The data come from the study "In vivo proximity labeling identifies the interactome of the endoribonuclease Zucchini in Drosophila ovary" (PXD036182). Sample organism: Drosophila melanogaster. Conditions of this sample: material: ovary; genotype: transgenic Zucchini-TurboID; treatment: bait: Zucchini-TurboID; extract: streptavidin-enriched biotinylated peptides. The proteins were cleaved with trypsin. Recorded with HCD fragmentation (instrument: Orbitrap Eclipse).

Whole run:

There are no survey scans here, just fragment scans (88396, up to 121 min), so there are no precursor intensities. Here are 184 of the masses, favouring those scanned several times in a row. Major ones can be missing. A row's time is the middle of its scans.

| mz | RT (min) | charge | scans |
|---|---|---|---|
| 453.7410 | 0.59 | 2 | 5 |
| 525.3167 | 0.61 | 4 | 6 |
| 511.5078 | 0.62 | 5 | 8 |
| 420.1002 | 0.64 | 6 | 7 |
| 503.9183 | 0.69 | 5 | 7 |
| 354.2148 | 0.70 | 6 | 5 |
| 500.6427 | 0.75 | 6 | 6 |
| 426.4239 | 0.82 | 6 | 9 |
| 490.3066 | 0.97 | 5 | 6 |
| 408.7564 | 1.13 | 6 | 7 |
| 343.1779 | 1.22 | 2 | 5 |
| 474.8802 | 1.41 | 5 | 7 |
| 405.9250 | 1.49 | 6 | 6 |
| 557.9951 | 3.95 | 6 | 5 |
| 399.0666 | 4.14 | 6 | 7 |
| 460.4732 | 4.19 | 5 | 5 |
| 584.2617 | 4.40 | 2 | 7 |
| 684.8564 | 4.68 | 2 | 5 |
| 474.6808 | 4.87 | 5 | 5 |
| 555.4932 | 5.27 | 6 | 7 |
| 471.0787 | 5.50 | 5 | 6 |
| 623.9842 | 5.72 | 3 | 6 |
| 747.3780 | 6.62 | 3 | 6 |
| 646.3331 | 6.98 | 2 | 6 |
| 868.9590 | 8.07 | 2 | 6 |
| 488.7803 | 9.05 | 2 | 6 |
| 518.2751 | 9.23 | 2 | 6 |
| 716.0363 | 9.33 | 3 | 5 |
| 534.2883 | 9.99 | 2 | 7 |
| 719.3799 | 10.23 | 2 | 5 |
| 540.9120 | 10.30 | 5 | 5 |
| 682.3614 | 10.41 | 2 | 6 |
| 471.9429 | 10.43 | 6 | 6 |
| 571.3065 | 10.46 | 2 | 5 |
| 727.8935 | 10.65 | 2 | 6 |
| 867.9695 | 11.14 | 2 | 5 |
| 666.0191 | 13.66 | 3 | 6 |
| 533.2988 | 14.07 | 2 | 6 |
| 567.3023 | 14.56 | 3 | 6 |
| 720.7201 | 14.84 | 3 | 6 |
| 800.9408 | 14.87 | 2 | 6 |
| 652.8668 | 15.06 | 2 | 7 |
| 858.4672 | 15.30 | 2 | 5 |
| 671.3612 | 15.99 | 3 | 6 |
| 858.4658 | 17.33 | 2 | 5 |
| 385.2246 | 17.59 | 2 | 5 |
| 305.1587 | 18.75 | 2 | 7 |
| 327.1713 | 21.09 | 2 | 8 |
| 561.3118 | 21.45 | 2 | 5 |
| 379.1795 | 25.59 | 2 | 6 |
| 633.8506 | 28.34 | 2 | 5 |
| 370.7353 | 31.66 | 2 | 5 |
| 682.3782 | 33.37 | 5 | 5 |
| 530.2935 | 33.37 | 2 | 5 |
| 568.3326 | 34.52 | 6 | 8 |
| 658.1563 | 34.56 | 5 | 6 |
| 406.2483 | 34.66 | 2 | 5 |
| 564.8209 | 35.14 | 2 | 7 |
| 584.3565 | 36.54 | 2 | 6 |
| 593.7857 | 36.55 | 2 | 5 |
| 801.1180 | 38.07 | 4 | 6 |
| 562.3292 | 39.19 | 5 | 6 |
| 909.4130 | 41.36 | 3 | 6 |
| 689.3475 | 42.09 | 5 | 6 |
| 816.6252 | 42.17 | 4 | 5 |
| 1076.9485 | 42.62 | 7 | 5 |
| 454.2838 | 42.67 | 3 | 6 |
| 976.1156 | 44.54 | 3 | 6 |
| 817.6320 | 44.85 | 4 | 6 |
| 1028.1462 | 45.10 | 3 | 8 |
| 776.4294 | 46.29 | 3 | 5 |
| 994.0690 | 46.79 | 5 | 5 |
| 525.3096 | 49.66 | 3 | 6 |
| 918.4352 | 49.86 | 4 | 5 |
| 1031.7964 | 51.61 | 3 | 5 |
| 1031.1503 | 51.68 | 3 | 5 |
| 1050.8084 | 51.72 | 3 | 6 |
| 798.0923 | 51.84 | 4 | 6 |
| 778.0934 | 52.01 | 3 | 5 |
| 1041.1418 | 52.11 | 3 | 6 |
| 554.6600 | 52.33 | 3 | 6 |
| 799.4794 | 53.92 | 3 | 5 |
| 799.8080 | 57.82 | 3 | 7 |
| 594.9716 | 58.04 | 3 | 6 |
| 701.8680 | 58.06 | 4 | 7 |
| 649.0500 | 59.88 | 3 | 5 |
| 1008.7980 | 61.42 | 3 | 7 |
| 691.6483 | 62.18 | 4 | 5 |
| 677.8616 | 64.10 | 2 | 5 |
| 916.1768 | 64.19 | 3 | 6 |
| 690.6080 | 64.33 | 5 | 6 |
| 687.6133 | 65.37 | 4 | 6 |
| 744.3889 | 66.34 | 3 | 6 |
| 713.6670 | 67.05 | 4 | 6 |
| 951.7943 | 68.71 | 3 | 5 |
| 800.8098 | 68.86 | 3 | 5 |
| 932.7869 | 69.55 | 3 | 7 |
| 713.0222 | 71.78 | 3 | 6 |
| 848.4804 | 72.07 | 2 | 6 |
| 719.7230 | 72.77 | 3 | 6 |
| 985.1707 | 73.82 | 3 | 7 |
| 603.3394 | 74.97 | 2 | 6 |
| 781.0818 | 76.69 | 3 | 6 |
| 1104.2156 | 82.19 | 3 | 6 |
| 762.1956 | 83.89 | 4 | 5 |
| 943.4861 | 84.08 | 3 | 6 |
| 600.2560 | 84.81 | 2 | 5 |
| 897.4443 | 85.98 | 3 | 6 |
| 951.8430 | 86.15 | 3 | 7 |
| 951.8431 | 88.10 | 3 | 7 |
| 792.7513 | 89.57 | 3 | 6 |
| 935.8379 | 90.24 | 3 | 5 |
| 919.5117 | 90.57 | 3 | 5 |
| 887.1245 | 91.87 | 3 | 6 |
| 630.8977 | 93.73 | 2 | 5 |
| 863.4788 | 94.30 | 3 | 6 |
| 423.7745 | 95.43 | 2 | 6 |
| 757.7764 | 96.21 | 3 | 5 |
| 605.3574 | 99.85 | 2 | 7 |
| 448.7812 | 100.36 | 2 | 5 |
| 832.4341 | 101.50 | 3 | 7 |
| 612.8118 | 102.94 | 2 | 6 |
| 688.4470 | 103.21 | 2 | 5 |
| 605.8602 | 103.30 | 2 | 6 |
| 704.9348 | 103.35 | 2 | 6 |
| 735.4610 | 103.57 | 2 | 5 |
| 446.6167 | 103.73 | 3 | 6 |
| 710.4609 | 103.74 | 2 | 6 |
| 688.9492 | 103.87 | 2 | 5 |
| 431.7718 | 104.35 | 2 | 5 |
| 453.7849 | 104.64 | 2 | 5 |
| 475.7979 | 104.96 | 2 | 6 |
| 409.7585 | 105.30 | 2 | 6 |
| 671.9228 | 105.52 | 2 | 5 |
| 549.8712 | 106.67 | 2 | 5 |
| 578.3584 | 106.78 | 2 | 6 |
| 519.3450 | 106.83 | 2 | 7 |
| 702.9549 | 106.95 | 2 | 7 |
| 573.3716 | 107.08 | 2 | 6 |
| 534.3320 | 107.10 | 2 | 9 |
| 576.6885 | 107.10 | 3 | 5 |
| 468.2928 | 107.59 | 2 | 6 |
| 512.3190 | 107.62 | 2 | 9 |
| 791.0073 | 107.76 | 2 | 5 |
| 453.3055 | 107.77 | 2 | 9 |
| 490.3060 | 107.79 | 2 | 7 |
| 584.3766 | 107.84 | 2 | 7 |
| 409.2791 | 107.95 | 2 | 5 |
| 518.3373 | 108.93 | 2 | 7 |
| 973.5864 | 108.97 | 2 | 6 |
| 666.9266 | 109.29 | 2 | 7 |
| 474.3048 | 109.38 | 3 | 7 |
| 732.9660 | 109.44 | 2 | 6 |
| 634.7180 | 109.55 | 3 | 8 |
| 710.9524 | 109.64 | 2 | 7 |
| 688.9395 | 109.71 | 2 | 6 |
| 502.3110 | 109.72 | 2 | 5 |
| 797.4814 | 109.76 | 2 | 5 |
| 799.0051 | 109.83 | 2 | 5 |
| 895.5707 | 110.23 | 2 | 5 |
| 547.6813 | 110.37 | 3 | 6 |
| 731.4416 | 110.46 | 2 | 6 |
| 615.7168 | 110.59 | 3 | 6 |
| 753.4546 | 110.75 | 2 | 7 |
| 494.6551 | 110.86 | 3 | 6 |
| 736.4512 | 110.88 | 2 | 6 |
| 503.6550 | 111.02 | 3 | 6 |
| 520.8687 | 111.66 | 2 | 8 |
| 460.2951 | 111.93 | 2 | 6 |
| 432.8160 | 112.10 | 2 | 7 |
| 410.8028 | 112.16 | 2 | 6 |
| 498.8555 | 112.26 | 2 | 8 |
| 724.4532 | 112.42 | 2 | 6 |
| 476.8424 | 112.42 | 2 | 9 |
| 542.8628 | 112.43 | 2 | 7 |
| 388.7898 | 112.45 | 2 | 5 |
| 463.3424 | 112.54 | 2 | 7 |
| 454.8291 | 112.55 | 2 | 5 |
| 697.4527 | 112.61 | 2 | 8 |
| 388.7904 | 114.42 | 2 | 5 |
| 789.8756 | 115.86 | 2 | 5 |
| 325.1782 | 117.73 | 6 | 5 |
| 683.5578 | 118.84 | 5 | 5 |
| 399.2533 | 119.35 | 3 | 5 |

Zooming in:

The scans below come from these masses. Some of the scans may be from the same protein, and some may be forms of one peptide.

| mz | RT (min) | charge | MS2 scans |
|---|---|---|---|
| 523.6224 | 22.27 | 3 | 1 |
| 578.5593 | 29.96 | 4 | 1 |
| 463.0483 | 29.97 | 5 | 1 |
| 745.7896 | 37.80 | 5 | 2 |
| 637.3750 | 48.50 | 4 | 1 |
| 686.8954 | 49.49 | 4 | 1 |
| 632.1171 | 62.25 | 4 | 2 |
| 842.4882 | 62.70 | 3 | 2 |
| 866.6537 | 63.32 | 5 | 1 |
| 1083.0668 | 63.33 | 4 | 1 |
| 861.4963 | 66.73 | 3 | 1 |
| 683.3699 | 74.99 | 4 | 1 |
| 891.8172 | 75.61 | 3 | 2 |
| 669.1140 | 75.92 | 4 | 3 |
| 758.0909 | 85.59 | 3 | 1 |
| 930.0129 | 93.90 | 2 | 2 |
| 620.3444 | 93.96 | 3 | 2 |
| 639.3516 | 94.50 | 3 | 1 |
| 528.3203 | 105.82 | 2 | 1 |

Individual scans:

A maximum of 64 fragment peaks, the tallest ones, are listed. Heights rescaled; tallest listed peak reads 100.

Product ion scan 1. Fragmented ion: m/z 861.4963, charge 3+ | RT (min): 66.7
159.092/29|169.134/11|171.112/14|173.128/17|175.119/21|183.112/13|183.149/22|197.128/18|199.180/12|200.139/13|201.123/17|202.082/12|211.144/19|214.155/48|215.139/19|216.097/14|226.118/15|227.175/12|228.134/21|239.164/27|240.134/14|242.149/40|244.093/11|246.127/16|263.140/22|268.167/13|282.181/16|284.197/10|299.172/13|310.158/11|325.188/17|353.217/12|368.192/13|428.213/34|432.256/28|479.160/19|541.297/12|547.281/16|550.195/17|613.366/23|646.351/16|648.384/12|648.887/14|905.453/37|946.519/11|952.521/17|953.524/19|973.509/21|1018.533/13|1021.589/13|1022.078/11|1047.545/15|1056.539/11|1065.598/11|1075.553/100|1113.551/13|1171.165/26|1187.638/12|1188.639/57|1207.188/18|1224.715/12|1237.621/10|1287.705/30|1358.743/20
Assignments: 175.12 y1, 432.26 y4, 547.28 y5, 646.35 y6, 905.45 y8, 1018.53 y9, 1075.55 y10, 1188.64 y11, 1287.71 y12, 1358.74 y13, 1021.59 y19^2+, 1171.17 y22^2+, 171.11 b1, 242.15 b2, 299.17 b3, 428.21 b4, 541.30 b5, 648.38 b12^2+, 214.16 a2, 197.13 int. TL-H2O, 200.14 int. KA, 215.14 int. TL, 284.20 int. AVI, 648.89 b12^2+ iso1
Best match: [Carbamidomethyl]-LAGEIVNKTLKAVIGLC[Carbamidomethyl]VVDASVR (strong)

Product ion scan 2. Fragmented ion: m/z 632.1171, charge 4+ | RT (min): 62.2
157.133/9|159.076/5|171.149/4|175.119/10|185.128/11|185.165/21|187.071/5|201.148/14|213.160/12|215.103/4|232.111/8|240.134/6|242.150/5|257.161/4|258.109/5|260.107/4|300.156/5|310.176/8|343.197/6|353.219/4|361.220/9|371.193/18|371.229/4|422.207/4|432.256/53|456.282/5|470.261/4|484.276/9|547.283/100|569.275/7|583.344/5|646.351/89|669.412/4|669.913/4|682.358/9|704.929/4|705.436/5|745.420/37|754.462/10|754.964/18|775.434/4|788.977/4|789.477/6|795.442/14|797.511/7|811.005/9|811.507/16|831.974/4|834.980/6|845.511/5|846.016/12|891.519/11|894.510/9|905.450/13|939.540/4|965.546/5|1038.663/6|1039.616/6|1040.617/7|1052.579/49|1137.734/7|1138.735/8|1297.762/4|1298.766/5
Compared with scan 1, the neutral mass is about 57.03 Da lighter. Shared peaks include that scan's y1, y4, y5, y6 and y8. Shifted by that mass: that scan's b3 to 242.15, b4 to 371.19, b5 to 484.28.
Assignments: 175.12 y1, 361.22 y3, 432.26 y4, 547.28 y5, 646.35 y6, 745.42 y7, 905.45 y8, 185.13 b2, 242.15 b3, 371.19 b4, 484.28 b5, 583.34 b6, 1039.62 b10, 669.41 b13^2+, 754.46 b15^2+, 811.01 b16^2+, 257.16 y2-NH3, 157.13 a2, 343.20 a4, 456.28 a5, 159.08 int. AS, 187.07 int. GE, 215.10 int. VD, 232.11 int. C[Carbamidomethyl]V-CO, 258.11 int. AGE, 260.11 int. C[Carbamidomethyl]V, 300.16 int. GEI, 669.91 b13^2+ iso1, 754.96 b15^2+ iso1, 811.51 b16^2+ iso1
Best match: LAGEIVNKTLKAVIGLC[Carbamidomethyl]VVDASVR (very strong)
Likely also present: IVSAVLLFGSMK, 2+, precursor 632.87. Ions: 213.16 b2, 371.23 b4, 422.21 y4, 569.28 y5, 682.36 y6, 795.44 y7, 894.51 y8, 965.55 y9, 1052.58 y10

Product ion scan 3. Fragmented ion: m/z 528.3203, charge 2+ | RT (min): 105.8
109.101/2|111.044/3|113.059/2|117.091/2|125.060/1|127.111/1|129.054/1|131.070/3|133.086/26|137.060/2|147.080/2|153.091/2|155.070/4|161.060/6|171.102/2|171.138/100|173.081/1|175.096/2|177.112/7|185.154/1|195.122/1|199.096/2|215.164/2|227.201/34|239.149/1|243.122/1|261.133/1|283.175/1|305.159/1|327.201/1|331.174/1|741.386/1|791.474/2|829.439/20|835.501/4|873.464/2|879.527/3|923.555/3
Assignments: no ion series assigned
Best match: no confident match

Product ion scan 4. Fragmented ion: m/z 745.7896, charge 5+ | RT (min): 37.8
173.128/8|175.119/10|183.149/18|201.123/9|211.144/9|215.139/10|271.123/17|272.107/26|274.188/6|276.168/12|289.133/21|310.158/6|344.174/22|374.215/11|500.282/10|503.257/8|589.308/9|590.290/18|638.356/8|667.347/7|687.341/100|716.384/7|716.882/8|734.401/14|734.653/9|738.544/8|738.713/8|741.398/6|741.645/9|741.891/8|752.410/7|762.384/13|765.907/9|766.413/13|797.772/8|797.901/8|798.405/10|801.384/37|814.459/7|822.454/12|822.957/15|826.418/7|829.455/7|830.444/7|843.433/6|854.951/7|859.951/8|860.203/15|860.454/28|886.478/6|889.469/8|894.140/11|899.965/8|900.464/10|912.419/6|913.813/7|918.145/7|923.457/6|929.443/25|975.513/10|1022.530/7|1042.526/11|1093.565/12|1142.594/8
Assignments: 175.12 y1, 374.22 y3, 503.26 y4, 590.29 y5, 687.34 y6, 344.17 y6^2+, 801.38 y7, 1042.53 y9, 843.43 y15^2+, 289.13 b2, 762.38 b13^2+, 826.42 b14^2+, 975.51 b25^3+, 271.12 b2-H2O, 272.11 b2-NH3, 173.13 int. LS-CO, 183.15 int. PI-CO, 201.12 int. LS, 211.14 int. PI, 215.14 int. TI, 276.17 int. FK
Best match: C[Carbamidomethyl]KPIEGMLSHELKQFKIDGEKTIIQNPSEAQR (strong)

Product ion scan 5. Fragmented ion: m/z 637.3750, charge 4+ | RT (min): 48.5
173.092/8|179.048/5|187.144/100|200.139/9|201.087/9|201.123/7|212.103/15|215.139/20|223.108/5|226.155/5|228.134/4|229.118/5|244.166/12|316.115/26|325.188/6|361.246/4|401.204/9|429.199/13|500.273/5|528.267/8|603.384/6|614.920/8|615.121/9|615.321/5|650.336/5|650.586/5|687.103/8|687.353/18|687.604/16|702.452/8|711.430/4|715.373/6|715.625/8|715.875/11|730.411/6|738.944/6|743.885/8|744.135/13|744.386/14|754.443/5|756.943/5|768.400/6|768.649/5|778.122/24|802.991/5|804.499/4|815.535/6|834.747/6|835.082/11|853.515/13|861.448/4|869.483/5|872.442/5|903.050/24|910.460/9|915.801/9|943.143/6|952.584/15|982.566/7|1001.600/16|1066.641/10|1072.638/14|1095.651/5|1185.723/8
Assignments: 361.25 y3, 603.38 y5, 702.45 y6, 815.54 y7, 1001.60 y9, 1072.64 y10, 1185.72 y11, 738.94 y13^2+, 802.99 y14^2+, 853.52 y15^2+, 903.05 y16^2+, 952.58 y17^2+, 1066.64 y19^2+, 711.43 y19^3+, 754.44 y20^3+, 778.12 y21^3+, 215.14 b2, 187.14 a2, 173.09 int. AE-CO, 201.09 int. AE, 201.12 int. VT, 229.12 int. DL, 316.12 int. AED, 429.20 int. IAED
Best match: TIAEDLVVTKYKLAGEIVNKTLK (very strong)

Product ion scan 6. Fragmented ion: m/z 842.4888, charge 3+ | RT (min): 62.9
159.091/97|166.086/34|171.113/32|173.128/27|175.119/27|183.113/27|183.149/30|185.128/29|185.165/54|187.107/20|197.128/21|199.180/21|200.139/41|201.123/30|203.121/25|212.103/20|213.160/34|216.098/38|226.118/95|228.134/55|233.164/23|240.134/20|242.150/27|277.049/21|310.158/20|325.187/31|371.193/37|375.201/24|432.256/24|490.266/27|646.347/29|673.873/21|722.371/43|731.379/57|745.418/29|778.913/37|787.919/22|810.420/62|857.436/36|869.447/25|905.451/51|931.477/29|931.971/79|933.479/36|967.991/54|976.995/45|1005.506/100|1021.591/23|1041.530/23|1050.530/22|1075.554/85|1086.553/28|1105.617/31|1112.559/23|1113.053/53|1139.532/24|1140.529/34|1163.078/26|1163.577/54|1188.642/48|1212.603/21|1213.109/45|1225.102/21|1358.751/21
The same neutral mass as scan 2, in a different charge state. The peaks in common include that scan's b2, b3, b4, y1, y4, y6, y7 and y8.
Assignments: 175.12 y1, 432.26 y4, 646.35 y6, 745.42 y7, 905.45 y8, 1075.55 y10, 1188.64 y11, 1358.75 y13, 1021.59 y19^2+, 185.13 b2, 242.15 b3, 371.19 b4
Best match: LAGEIVNKTLKAVIGLC[Carbamidomethyl]VVDASVR (very strong)

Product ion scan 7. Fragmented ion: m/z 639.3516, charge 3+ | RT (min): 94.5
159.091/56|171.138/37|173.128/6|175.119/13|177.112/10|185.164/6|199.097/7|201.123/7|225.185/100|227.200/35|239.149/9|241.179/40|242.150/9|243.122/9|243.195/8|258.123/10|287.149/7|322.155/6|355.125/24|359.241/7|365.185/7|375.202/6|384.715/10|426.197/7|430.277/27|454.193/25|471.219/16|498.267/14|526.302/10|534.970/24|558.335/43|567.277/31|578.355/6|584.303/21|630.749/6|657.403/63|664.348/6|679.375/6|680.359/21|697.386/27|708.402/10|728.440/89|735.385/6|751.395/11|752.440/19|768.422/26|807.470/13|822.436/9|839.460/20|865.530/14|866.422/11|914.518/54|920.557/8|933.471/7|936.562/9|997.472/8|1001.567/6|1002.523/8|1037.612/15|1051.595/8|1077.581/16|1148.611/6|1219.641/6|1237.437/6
Assignments: 175.12 y1, 359.24 y3, 430.28 y4, 558.34 y5, 657.40 y6, 728.44 y7, 914.52 y8, 1077.58 y9, 1148.61 y10, 471.22 b4, 584.30 b5, 697.39 b6, 768.42 b7, 839.46 b8, 1002.52 b9, 355.13 b3-NH3, 454.19 b4-NH3, 567.28 b5-NH3, 679.38 b6-H2O, 680.36 b6-NH3, 751.40 b7-NH3, 822.44 b8-NH3, 258.12 int. WA, 159.09 imm(W)
Best match: QAD[Carbamidomethyl]VILAAYWAVQAALR (very weak) / [Carbamidomethyl]-QADVILAAYWAVQAALR (very weak)
The fragments leave the site open.

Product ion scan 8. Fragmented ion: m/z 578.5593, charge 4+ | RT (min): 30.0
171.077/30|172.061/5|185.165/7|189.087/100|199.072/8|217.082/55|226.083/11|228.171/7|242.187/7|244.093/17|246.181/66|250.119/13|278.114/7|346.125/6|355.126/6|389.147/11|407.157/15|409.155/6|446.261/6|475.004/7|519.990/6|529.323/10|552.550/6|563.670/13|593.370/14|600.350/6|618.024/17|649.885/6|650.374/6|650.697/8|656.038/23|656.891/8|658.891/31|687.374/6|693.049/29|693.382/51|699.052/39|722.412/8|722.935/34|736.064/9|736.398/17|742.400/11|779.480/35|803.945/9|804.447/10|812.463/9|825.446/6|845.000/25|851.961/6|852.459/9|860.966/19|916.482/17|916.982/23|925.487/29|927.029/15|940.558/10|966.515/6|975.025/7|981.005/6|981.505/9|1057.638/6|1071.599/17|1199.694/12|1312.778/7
Assignments: 246.18 y2, 446.26 y4, 1057.64 y10, 529.32 y10^2+, 593.37 y11^2+, 658.89 y12^2+, 722.94 y13^2+, 779.48 y14^2+, 519.99 y14^3+, 845.00 y15^2+, 563.67 y15^3+, 618.02 y16^3+, 656.04 y17^3+, 699.05 y18^3+, 217.08 b2, 346.13 b3, 228.17 y2-H2O, 649.89 y12-H2O^2+, 650.37 y12-NH3^2+, 199.07 b2-H2O, 189.09 a2, 226.08 int. EN-H2O, 242.19 int. LK, 244.09 int. EN, 250.12 int. NY-CO, 278.11 int. NY, 389.15 int. ENY-H2O, 407.16 int. ENY, 409.16 int. NYM
Best match: SEENYMLKMKASRALLAEVK (very strong)

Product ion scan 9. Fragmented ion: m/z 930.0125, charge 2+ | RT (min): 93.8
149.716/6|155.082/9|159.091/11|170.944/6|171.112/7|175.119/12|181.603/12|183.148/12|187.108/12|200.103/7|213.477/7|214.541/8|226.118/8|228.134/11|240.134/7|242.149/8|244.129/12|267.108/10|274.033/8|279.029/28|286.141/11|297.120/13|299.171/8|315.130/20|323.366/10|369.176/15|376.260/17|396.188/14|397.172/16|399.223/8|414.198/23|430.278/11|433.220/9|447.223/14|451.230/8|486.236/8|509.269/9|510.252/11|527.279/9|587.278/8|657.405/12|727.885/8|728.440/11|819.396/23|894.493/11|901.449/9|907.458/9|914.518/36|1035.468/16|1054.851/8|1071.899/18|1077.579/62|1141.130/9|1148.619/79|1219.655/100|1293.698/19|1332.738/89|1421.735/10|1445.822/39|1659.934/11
Assignments: 175.12 y1, 430.28 y4, 657.41 y6, 728.44 y7, 914.52 y8, 1077.58 y9, 1148.62 y10, 1219.66 y11, 1332.74 y12, 1445.82 y13, 1659.93 y15, 200.10 b2, 315.13 b3, 414.20 b4, 527.28 b5, 297.12 b3-H2O, 396.19 b4-H2O, 397.17 b4-NH3, 509.27 b5-H2O, 510.25 b5-NH3, 171.11 int. AV, 228.13 int. VQ, 286.14 int. ADV, 299.17 int. AVQ, 399.22 int. ADVI, 159.09 imm(W)
Best match: QADVILAAYWAVQAALR (very strong)

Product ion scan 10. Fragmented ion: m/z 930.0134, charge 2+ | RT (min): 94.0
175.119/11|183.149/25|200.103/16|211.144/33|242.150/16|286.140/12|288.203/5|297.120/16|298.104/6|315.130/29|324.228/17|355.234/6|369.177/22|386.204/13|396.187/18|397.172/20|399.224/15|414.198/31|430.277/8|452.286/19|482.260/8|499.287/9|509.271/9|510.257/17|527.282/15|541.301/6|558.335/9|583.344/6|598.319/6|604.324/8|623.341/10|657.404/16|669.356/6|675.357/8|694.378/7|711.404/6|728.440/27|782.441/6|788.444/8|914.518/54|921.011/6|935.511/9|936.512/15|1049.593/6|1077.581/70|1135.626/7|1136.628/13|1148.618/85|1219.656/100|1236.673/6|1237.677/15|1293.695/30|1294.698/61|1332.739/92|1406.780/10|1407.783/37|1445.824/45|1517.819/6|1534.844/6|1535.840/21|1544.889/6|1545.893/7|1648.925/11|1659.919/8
Same precursor as scan 9 and at about the same time. Recurring here: that scan's y7, y8, y9, y10, y11, y12, y13 and y15.
Assignments: 175.12 y1, 288.20 y2, 430.28 y4, 558.34 y5, 657.40 y6, 728.44 y7, 914.52 y8, 1077.58 y9, 1148.62 y10, 1219.66 y11, 1332.74 y12, 1445.82 y13, 1544.89 y14, 1659.92 y15, 200.10 b2, 315.13 b3, 414.20 b4, 527.28 b5, 711.40 b7, 782.44 b8, 297.12 b3-H2O, 298.10 b3-NH3, 396.19 b4-H2O, 397.17 b4-NH3, 509.27 b5-H2O, 510.26 b5-NH3, 623.34 b6-NH3, 694.38 b7-NH3, 386.20 a4, 499.29 a5, 921.01 parent-H2O^2+, 286.14 int. ADV, 399.22 int. ADVI, 1545.89 y14 iso1
Best match: QADVILAAYWAVQAALR (very strong)

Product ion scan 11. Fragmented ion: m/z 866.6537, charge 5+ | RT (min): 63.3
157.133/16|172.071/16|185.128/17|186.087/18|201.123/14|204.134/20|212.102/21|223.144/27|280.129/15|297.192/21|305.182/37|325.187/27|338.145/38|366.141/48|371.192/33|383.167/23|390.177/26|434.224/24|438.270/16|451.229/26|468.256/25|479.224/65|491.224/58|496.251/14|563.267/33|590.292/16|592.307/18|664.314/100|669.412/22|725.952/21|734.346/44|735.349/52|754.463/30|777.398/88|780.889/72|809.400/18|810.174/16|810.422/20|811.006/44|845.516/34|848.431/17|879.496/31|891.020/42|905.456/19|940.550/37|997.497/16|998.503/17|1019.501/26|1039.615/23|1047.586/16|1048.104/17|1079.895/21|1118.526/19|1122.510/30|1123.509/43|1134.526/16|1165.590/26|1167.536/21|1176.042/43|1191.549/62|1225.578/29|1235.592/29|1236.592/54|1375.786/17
Relative to scan 2, the neutral mass is about 1803.79 Da heavier. The peaks in common include scan 2's b2, b4, b10, b13^2+, b15^2+ and b16^2+.
Assignments: 204.13 y2, 305.18 y3, 434.22 y4, 563.27 y5, 664.31 y6, 777.40 y7, 905.46 y8, 1019.50 y9, 1134.53 y10, 1191.55 y11, 1118.53 y20^2+, 1176.04 y21^2+, 1225.58 y22^2+, 185.13 b2, 371.19 b4, 1039.62 b10, 669.41 b13^2+, 725.95 b14^2+, 754.46 b15^2+, 811.01 b16^2+, 891.02 b17^2+, 940.55 b18^2+, 879.50 b25^3+, 1167.54 y21-NH3^2+, 157.13 a2, 186.09 int. QG
Best match: LAGEIVNKTLKAVIGLC[Carbamidomethyl]VVDASVREIC[Carbamidomethyl]TQGDNQLTEETGK (very strong)

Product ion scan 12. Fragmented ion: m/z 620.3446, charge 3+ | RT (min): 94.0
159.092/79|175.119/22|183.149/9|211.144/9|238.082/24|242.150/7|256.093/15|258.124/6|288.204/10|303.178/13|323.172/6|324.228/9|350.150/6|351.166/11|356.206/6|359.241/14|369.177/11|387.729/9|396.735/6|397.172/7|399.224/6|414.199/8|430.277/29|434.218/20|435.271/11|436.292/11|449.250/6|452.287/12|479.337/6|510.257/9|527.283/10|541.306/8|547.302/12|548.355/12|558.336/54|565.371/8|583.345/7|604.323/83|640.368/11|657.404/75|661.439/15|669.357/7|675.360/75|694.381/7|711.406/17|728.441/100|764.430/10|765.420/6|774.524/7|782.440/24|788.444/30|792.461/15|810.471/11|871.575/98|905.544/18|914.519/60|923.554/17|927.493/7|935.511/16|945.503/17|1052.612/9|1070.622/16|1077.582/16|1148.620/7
The same neutral mass as scan 10, at another charge and at about the same time. The peaks in common include scan 10's y2, y4, y5, y6, y7, y8, y9 and y10.
Assignments: 175.12 y1, 288.20 y2, 359.24 y3, 430.28 y4, 558.34 y5, 657.40 y6, 728.44 y7, 914.52 y8, 1077.58 y9, 1148.62 y10, 414.20 b4, 527.28 b5, 640.37 b6, 711.41 b7, 782.44 b8, 945.50 b9, 541.31 y5-NH3, 449.25 y8-NH3^2+, 397.17 b4-NH3, 510.26 b5-NH3, 694.38 b7-NH3, 764.43 b8-H2O, 765.42 b8-NH3, 927.49 b9-H2O, 258.12 int. WA, 350.15 int. YW, 399.22 int. ADVI, 159.09 imm(W)
Best match: QADVILAAYWAVQAALR (very strong)

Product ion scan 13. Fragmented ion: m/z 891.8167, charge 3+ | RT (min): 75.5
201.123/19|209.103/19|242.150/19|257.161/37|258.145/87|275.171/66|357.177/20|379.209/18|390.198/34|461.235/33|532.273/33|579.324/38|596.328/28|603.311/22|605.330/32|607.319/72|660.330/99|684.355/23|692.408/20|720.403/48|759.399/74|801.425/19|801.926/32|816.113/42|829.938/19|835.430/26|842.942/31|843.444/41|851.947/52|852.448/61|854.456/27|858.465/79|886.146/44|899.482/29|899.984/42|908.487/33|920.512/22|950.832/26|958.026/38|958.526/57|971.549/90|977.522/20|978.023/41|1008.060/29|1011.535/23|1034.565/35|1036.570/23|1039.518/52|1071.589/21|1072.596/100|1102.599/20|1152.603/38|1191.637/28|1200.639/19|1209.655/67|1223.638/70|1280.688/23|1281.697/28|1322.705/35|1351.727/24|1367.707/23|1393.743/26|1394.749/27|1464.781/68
Assignments: 275.17 y2, 390.20 y3, 461.24 y4, 532.27 y5, 603.31 y6, 660.33 y7, 759.40 y8, 858.47 y9, 971.55 y10, 1072.60 y11, 1209.66 y12, 605.33 y12^2+, 1280.69 y13, 1351.73 y14, 977.52 y20^2+, 1102.60 y22^2+, 607.32 b6, 720.40 b7, 835.43 b8, 1039.52 b10, 1152.60 b11, 1223.64 b12, 1322.71 b13, 1393.74 b14, 1464.78 b15, 801.43 b16^2+, 851.95 b17^2+, 908.49 b18^2+, 958.03 b19^2+, 1071.59 b22^2+, 257.16 y2-H2O, 258.15 y2-NH3, 1191.64 y12-H2O, 596.33 y12-H2O^2+, 842.94 b17-H2O^2+, 899.48 b18-H2O^2+, 201.12 a2, 579.32 a6, 692.41 a7, 886.15 parent-NH3^3+, 209.10 int. AH, 242.15 int. LGA, 357.18 int. DLGA, 379.21 int. LGAH, 801.93 b16^2+ iso1, 843.44 b17-H2O^2+ iso1, 852.45 b17^2+ iso1, 899.98 b18-H2O^2+ iso1, 958.53 b19^2+ iso1, 978.02 y20^2+ iso1, 1281.70 y13 iso1, 1394.75 b14 iso1
Best match: IDLGAHIDGFIAVAAHTIVVGAAADQK (very strong)

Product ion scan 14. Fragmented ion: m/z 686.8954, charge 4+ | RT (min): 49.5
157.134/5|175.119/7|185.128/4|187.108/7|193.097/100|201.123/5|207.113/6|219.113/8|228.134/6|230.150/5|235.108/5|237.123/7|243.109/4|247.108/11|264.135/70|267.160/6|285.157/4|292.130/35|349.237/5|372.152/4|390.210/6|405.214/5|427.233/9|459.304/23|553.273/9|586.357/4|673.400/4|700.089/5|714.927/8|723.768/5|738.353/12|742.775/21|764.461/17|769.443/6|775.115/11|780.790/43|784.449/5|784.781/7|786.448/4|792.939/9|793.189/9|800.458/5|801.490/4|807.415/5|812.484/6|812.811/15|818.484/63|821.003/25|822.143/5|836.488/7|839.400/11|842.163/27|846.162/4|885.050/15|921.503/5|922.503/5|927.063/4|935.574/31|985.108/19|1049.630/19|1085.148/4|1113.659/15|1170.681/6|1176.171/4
Assignments: no ion series assigned
Best match: unassigned
Several fragments fit a peptide of similar m/z: VGTTKVPLTSALKAKILALTGQYGTGR, 4+, precursor 686.91. Ions: 175.12 y1, 390.21 y4, 553.27 y5, 586.36 b6, 738.35 y7, 839.40 y8

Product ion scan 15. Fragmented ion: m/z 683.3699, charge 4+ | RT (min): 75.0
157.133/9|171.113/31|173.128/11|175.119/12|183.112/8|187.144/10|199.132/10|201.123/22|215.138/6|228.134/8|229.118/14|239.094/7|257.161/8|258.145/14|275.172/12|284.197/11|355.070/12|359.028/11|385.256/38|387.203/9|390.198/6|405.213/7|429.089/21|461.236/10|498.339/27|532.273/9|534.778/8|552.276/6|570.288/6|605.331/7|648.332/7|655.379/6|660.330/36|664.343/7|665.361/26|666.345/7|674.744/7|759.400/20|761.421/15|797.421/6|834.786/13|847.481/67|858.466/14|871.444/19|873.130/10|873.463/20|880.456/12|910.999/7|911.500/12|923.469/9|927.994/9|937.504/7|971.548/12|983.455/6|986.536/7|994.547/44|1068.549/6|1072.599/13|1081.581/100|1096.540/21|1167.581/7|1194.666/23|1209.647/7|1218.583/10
Assignments: no ion series assigned
Best match: not identified

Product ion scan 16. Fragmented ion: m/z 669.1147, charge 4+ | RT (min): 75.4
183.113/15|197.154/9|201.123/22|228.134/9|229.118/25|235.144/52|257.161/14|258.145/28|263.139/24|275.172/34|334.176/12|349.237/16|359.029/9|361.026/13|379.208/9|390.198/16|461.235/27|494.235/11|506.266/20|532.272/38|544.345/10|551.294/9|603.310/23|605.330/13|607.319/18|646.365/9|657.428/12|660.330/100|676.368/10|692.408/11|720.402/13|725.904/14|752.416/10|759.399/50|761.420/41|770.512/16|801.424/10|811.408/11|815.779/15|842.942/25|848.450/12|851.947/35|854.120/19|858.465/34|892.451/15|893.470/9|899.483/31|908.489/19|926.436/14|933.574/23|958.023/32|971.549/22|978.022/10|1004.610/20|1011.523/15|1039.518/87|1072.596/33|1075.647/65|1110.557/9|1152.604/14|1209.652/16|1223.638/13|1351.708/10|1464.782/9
The same neutral mass as scan 13, in a different charge state and at about the same time. Recurring here: scan 13's y6, y7, y8, y9, y10, y11, y12 and y12^2+.
Assignments: 275.17 y2, 390.20 y3, 461.24 y4, 532.27 y5, 603.31 y6, 660.33 y7, 759.40 y8, 858.47 y9, 971.55 y10, 1072.60 y11, 1209.65 y12, 605.33 y12^2+, 676.37 y14^2+, 725.90 y15^2+, 761.42 y16^2+, 815.78 y25^3+, 854.12 y26^3+, 229.12 b2, 607.32 b6, 720.40 b7, 892.45 b9, 1039.52 b10, 1152.60 b11, 1223.64 b12, 1464.78 b15, 801.42 b16^2+, 851.95 b17^2+, 908.49 b18^2+, 958.02 b19^2+, 257.16 y2-H2O, 258.15 y2-NH3, 752.42 y16-H2O^2+, 842.94 b17-H2O^2+, 899.48 b18-H2O^2+, 201.12 a2, 692.41 a7, 1011.52 a10, 228.13 int. VGA, 379.21 int. LGAH
Best match: IDLGAHIDGFIAVAAHTIVVGAAADQK (very strong)
Likely also present: YVAAYLLAVLGGK, 2+, precursor 669.40. Ions: 263.14 b2, 334.18 b3, 544.35 y6, 657.43 y7, 770.51 y8, 933.57 y9, 1004.61 y10, 1075.65 y11

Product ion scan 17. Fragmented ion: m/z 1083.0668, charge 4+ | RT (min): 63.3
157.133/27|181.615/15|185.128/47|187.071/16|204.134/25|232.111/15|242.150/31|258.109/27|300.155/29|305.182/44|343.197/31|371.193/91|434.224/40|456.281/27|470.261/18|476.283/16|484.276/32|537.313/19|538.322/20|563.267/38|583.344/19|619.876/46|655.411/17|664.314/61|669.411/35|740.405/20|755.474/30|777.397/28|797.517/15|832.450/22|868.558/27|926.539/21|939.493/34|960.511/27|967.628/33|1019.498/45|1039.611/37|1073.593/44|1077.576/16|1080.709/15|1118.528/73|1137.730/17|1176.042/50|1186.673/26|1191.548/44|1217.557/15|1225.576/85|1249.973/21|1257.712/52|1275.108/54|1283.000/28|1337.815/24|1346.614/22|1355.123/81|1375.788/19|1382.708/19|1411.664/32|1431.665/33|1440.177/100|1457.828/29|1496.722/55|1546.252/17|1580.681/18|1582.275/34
Same neutral mass as scan 11, in a different charge state and at about the same time. Shared peaks include scan 11's y5, y6, y7, y9, y11, y20^2+, y21^2+ and y22^2+.
Assignments: 204.13 y2, 305.18 y3, 434.22 y4, 563.27 y5, 664.31 y6, 777.40 y7, 1019.50 y9, 1191.55 y11, 1580.68 y14, 1118.53 y20^2+, 1176.04 y21^2+, 1225.58 y22^2+, 1275.11 y23^2+, 1355.12 y24^2+, 1411.66 y25^2+, 1440.18 y26^2+, 1496.72 y27^2+, 1546.25 y28^2+, 185.13 b2, 242.15 b3, 371.19 b4, 484.28 b5, 583.34 b6, 1039.61 b10, 619.88 b12^2+, 1337.82 b13, 669.41 b13^2+, 1346.61 y24-NH3^2+, 1431.67 y26-NH3^2+, 157.13 a2, 343.20 a4, 456.28 a5, 187.07 int. GE, 258.11 int. AGE, 300.16 int. GEI
Best match: LAGEIVNKTLKAVIGLC[Carbamidomethyl]VVDASVREIC[Carbamidomethyl]TQGDNQLTEETGK (very strong)

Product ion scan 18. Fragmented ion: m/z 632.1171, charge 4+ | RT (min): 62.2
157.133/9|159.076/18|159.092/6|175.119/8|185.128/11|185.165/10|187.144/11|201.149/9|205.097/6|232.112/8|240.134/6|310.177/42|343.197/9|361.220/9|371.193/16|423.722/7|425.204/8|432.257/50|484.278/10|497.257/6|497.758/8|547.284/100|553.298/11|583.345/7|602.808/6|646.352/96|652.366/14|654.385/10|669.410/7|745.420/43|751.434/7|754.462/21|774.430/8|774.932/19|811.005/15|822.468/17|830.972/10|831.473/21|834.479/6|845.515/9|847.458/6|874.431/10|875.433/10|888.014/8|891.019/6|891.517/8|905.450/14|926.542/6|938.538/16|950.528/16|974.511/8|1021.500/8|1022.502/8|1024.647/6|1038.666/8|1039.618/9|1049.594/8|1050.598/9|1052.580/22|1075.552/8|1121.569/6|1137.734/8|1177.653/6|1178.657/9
Same precursor as scan 2 and at about the same time. The peaks in common include that scan's b16^2+, y1, y3, y4, y5, y6, y7 and y8.
Assignments: 175.12 y1, 361.22 y3, 432.26 y4, 547.28 y5, 646.35 y6, 745.42 y7, 905.45 y8, 1075.55 y10, 185.13 b2, 371.19 b4, 484.28 b5, 583.35 b6, 926.54 b9, 1039.62 b10, 669.41 b13^2+, 754.46 b15^2+, 811.01 b16^2+, 891.02 b17^2+, 751.43 b22^3+, 157.13 a2, 343.20 a4, 891.52 b17^2+ iso1
Best match: LAGEIVNKTLKAVIGLC[Carbamidomethyl]VVDASVR (very strong)
Likely also present: SAFGNVNRWFVTILNQKQVQAVVKDYK, 5+, precursor 631.35. Ions: 159.08 b2, 310.18 y2, 425.20 y3, 553.30 y4, 652.37 y5, 822.47 y7, 950.53 y8, 1049.59 y9, 1177.65 y10

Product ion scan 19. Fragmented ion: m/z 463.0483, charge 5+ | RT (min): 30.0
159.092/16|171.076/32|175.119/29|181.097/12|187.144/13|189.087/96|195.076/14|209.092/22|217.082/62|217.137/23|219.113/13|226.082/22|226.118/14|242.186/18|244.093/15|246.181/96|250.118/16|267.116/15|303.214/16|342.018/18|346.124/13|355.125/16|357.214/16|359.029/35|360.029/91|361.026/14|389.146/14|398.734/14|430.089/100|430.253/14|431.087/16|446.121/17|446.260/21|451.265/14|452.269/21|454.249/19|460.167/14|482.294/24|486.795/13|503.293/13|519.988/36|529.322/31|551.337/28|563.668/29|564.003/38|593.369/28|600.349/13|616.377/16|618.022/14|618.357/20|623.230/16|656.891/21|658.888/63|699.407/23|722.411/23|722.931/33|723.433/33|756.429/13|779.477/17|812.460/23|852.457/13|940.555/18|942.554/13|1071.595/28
Same neutral mass as scan 8, in a different charge state and at about the same time. The peaks in common include that scan's y10^2+, y11^2+, y12^2+, y13^2+, y14^2+, y14^3+, y15^3+ and y16^3+.
Assignments: 246.18 y2, 446.26 y4, 529.32 y10^2+, 593.37 y11^2+, 658.89 y12^2+, 722.93 y13^2+, 482.29 y13^3+, 779.48 y14^2+, 519.99 y14^3+, 563.67 y15^3+, 618.02 y16^3+, 217.08 b2, 346.12 b3, 460.17 b4, 623.23 b5, 357.21 y3-H2O, 189.09 a2, 564.00 y15^3+ iso1, 618.36 y16^3+ iso1, 723.43 y13^2+ iso1
Best match: SEENYMLKMKASRALLAEVK (very strong)

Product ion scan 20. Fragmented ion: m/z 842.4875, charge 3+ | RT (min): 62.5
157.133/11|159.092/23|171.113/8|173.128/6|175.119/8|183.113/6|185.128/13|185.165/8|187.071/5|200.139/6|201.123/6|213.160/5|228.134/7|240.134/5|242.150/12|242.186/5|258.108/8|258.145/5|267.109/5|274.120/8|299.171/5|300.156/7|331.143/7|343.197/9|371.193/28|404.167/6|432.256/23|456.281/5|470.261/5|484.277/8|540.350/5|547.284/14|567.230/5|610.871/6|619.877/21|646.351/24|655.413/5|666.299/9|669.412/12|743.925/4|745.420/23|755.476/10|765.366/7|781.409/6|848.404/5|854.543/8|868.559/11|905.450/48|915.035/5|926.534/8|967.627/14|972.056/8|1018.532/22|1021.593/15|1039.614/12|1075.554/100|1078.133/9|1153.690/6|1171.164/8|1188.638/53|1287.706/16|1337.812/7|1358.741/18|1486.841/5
Same neutral mass as scan 2, at another charge and at about the same time. Shared peaks include that scan's b10, b13^2+, y1, y4, y5, y6, y7 and y8.
Assignments: 175.12 y1, 432.26 y4, 547.28 y5, 646.35 y6, 745.42 y7, 905.45 y8, 1018.53 y9, 1075.55 y10, 1188.64 y11, 1287.71 y12, 1358.74 y13, 1486.84 y14, 743.93 y14^2+, 915.04 y17^2+, 972.06 y18^2+, 1021.59 y19^2+, 1078.13 y20^2+, 1171.16 y22^2+, 185.13 b2, 242.15 b3, 371.19 b4, 484.28 b5, 926.53 b9, 1039.61 b10, 619.88 b12^2+, 1337.81 b13, 669.41 b13^2+, 610.87 b12-H2O^2+, 157.13 a2, 343.20 a4, 456.28 a5, 171.11 int. AV, 185.17 int. IV-CO, 187.07 int. GE, 200.14 int. KA, 213.16 int. IV, 240.13 int. ASV-H2O, 242.19 int. LK, 258.11 int. AGE, 258.15 int. ASV, 274.12 int. LC[Carbamidomethyl], 300.16 int. GEI, 331.14 int. GLC[Carbamidomethyl]
Best match: LAGEIVNKTLKAVIGLC[Carbamidomethyl]VVDASVR (very strong)

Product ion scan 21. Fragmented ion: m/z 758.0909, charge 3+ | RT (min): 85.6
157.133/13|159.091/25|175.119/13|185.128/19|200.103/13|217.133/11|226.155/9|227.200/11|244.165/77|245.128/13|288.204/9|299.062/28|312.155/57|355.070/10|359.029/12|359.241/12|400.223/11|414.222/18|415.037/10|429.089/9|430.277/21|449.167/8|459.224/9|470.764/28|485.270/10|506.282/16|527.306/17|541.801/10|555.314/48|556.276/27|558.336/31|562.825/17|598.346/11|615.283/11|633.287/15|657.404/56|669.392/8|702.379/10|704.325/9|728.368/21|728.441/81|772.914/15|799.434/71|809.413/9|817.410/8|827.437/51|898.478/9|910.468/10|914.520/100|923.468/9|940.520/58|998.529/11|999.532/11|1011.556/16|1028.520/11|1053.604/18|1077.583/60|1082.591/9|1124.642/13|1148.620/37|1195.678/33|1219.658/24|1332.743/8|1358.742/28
Against scan 10, this peptide measures about 413.24 Da heavier. The peaks in common include scan 10's y5, y6, y7, y8, y9, y10, y11 and y12. Moved by the same mass: that scan's b3 to 728.37 (b7 here), b4 to 827.44 (b8 here), b5 to 940.52 (b9 here), b7 to 1124.64 (b11 here), b8 to 1195.68 (b12 here).
Assignments: 175.12 y1, 288.20 y2, 359.24 y3, 430.28 y4, 558.34 y5, 657.40 y6, 728.44 y7, 914.52 y8, 1077.58 y9, 1148.62 y10, 1219.66 y11, 1332.74 y12, 728.37 b7, 827.44 b8, 414.22 b8^2+, 940.52 b9, 470.76 b9^2+, 1053.60 b10, 527.31 b10^2+, 1124.64 b11, 562.83 b11^2+, 1195.68 b12, 598.35 b12^2+, 1358.74 b13, 772.91 b14^2+, 799.43 b15-H2O^2+, 200.10 int. QA, 159.09 imm(W)
Best match: ISGRQADVILAAYWAVQAALR (very strong)
Likely also present: IADGFELAAQC[Carbamidomethyl]AIKQLDAIAQPFPVDPK, 4+, precursor 757.40. Ions: 185.13 b2, 244.17 y2, 555.31 y5, 633.29 b6, 702.38 y6, 817.41 b8, 998.53 y9

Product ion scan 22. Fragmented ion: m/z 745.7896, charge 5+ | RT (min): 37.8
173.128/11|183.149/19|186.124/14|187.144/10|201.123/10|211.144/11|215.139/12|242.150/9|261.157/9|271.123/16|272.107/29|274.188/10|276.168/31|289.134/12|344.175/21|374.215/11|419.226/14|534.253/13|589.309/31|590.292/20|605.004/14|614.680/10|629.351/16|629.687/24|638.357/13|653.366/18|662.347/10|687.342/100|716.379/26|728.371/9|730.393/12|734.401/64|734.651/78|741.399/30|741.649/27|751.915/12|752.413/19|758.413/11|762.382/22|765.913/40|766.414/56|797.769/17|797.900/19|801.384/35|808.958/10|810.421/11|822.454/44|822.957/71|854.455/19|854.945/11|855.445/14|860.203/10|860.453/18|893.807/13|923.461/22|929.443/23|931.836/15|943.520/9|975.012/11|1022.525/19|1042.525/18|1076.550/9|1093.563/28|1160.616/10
The same precursor as scan 4 and at about the same time. Shared peaks include scan 4's b2, b13^2+, y3, y5, y6, y6^2+, y7 and y9.
Assignments: 374.22 y3, 590.29 y5, 687.34 y6, 344.18 y6^2+, 801.38 y7, 1042.53 y9, 289.13 b2, 929.44 b8, 762.38 b13^2+, 271.12 b2-H2O, 272.11 b2-NH3
Best match: C[Carbamidomethyl]KPIEGMLSHELKQFKIDGEKTIIQNPSEAQR (strong)

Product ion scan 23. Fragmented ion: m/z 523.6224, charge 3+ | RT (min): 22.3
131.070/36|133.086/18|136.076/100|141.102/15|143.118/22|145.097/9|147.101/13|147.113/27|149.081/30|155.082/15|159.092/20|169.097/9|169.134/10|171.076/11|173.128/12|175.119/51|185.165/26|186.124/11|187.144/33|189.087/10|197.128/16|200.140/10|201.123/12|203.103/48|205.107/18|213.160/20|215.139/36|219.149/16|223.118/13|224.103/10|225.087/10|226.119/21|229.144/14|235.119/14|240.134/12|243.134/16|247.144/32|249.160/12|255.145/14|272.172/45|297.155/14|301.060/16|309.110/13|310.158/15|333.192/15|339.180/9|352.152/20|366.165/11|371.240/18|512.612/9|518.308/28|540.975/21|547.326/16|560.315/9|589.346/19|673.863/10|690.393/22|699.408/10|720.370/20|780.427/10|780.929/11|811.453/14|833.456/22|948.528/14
Assignments: 175.12 y1, 272.17 y2, 371.24 y3, 186.12 y3^2+, 518.31 y4, 255.15 y2-NH3
Best match: MIAVAEPPLEFVPR (strong)

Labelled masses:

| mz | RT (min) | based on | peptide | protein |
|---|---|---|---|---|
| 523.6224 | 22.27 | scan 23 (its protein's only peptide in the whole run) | MIAVAEPPLEFVPR | shtd (rests on one peptide) |
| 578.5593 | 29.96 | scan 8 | SEENYMLKMKASRALLAEVK | LD30448p (Q5U0Z2) |
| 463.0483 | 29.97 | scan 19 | SEENYMLKMKASRALLAEVK | LD30448p (Q5U0Z2) |
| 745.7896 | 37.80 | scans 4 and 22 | C[Carbamidomethyl]KPIEGMLSHELKQFKIDGEKTIIQNPSEAQR | LD30448p (Q5U0Z2) |
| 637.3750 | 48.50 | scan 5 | TIAEDLVVTKYKLAGEIVNKTLK | LD30448p (Q5U0Z2) |
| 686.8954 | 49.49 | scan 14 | unlabelled | - |
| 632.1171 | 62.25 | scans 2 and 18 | LAGEIVNKTLKAVIGLC[Carbamidomethyl]VVDASVR | LD30448p (Q5U0Z2) |
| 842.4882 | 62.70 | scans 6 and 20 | LAGEIVNKTLKAVIGLC[Carbamidomethyl]VVDASVR | LD30448p (Q5U0Z2) |
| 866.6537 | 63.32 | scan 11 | LAGEIVNKTLKAVIGLC[Carbamidomethyl]VVDASVREIC[Carbamidomethyl]TQGDNQLTEETGK | LD30448p (Q5U0Z2) |
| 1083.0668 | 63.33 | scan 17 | LAGEIVNKTLKAVIGLC[Carbamidomethyl]VVDASVREIC[Carbamidomethyl]TQGDNQLTEETGK | LD30448p (Q5U0Z2) |
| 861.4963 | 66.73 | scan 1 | [Carbamidomethyl]-LAGEIVNKTLKAVIGLC[Carbamidomethyl]VVDASVR | LD30448p (Q5U0Z2) |
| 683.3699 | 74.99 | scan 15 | unlabelled | - |
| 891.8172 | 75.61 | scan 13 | IDLGAHIDGFIAVAAHTIVVGAAADQK | LD30448p (Q5U0Z2) |
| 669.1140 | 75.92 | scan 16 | IDLGAHIDGFIAVAAHTIVVGAAADQK | LD30448p (Q5U0Z2) |
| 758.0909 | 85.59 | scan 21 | ISGRQADVILAAYWAVQAALR | LD30448p (Q5U0Z2) |
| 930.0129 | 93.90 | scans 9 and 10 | QADVILAAYWAVQAALR | LD30448p (Q5U0Z2) |
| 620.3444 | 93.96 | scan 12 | QADVILAAYWAVQAALR | LD30448p (Q5U0Z2) |
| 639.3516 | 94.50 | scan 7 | QAD[Carbamidomethyl]VILAAYWAVQAALR (only a guess) | LD30448p (Q5U0Z2), if the peptide is right |
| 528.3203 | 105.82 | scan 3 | unlabelled | - |

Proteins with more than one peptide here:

- Scans 1, 2, 4, 5, 6, 8, 9, 10, 11, 12, 13, 16, 17, 18, 19, 20, 21 and 22: 8 peptides of LD30448p (CG10576, Q5U0Z2). These scans cover residues 11-62, 108-155, 179-210 and 250-269 of its 391 residues. Scan 7 may belong here too.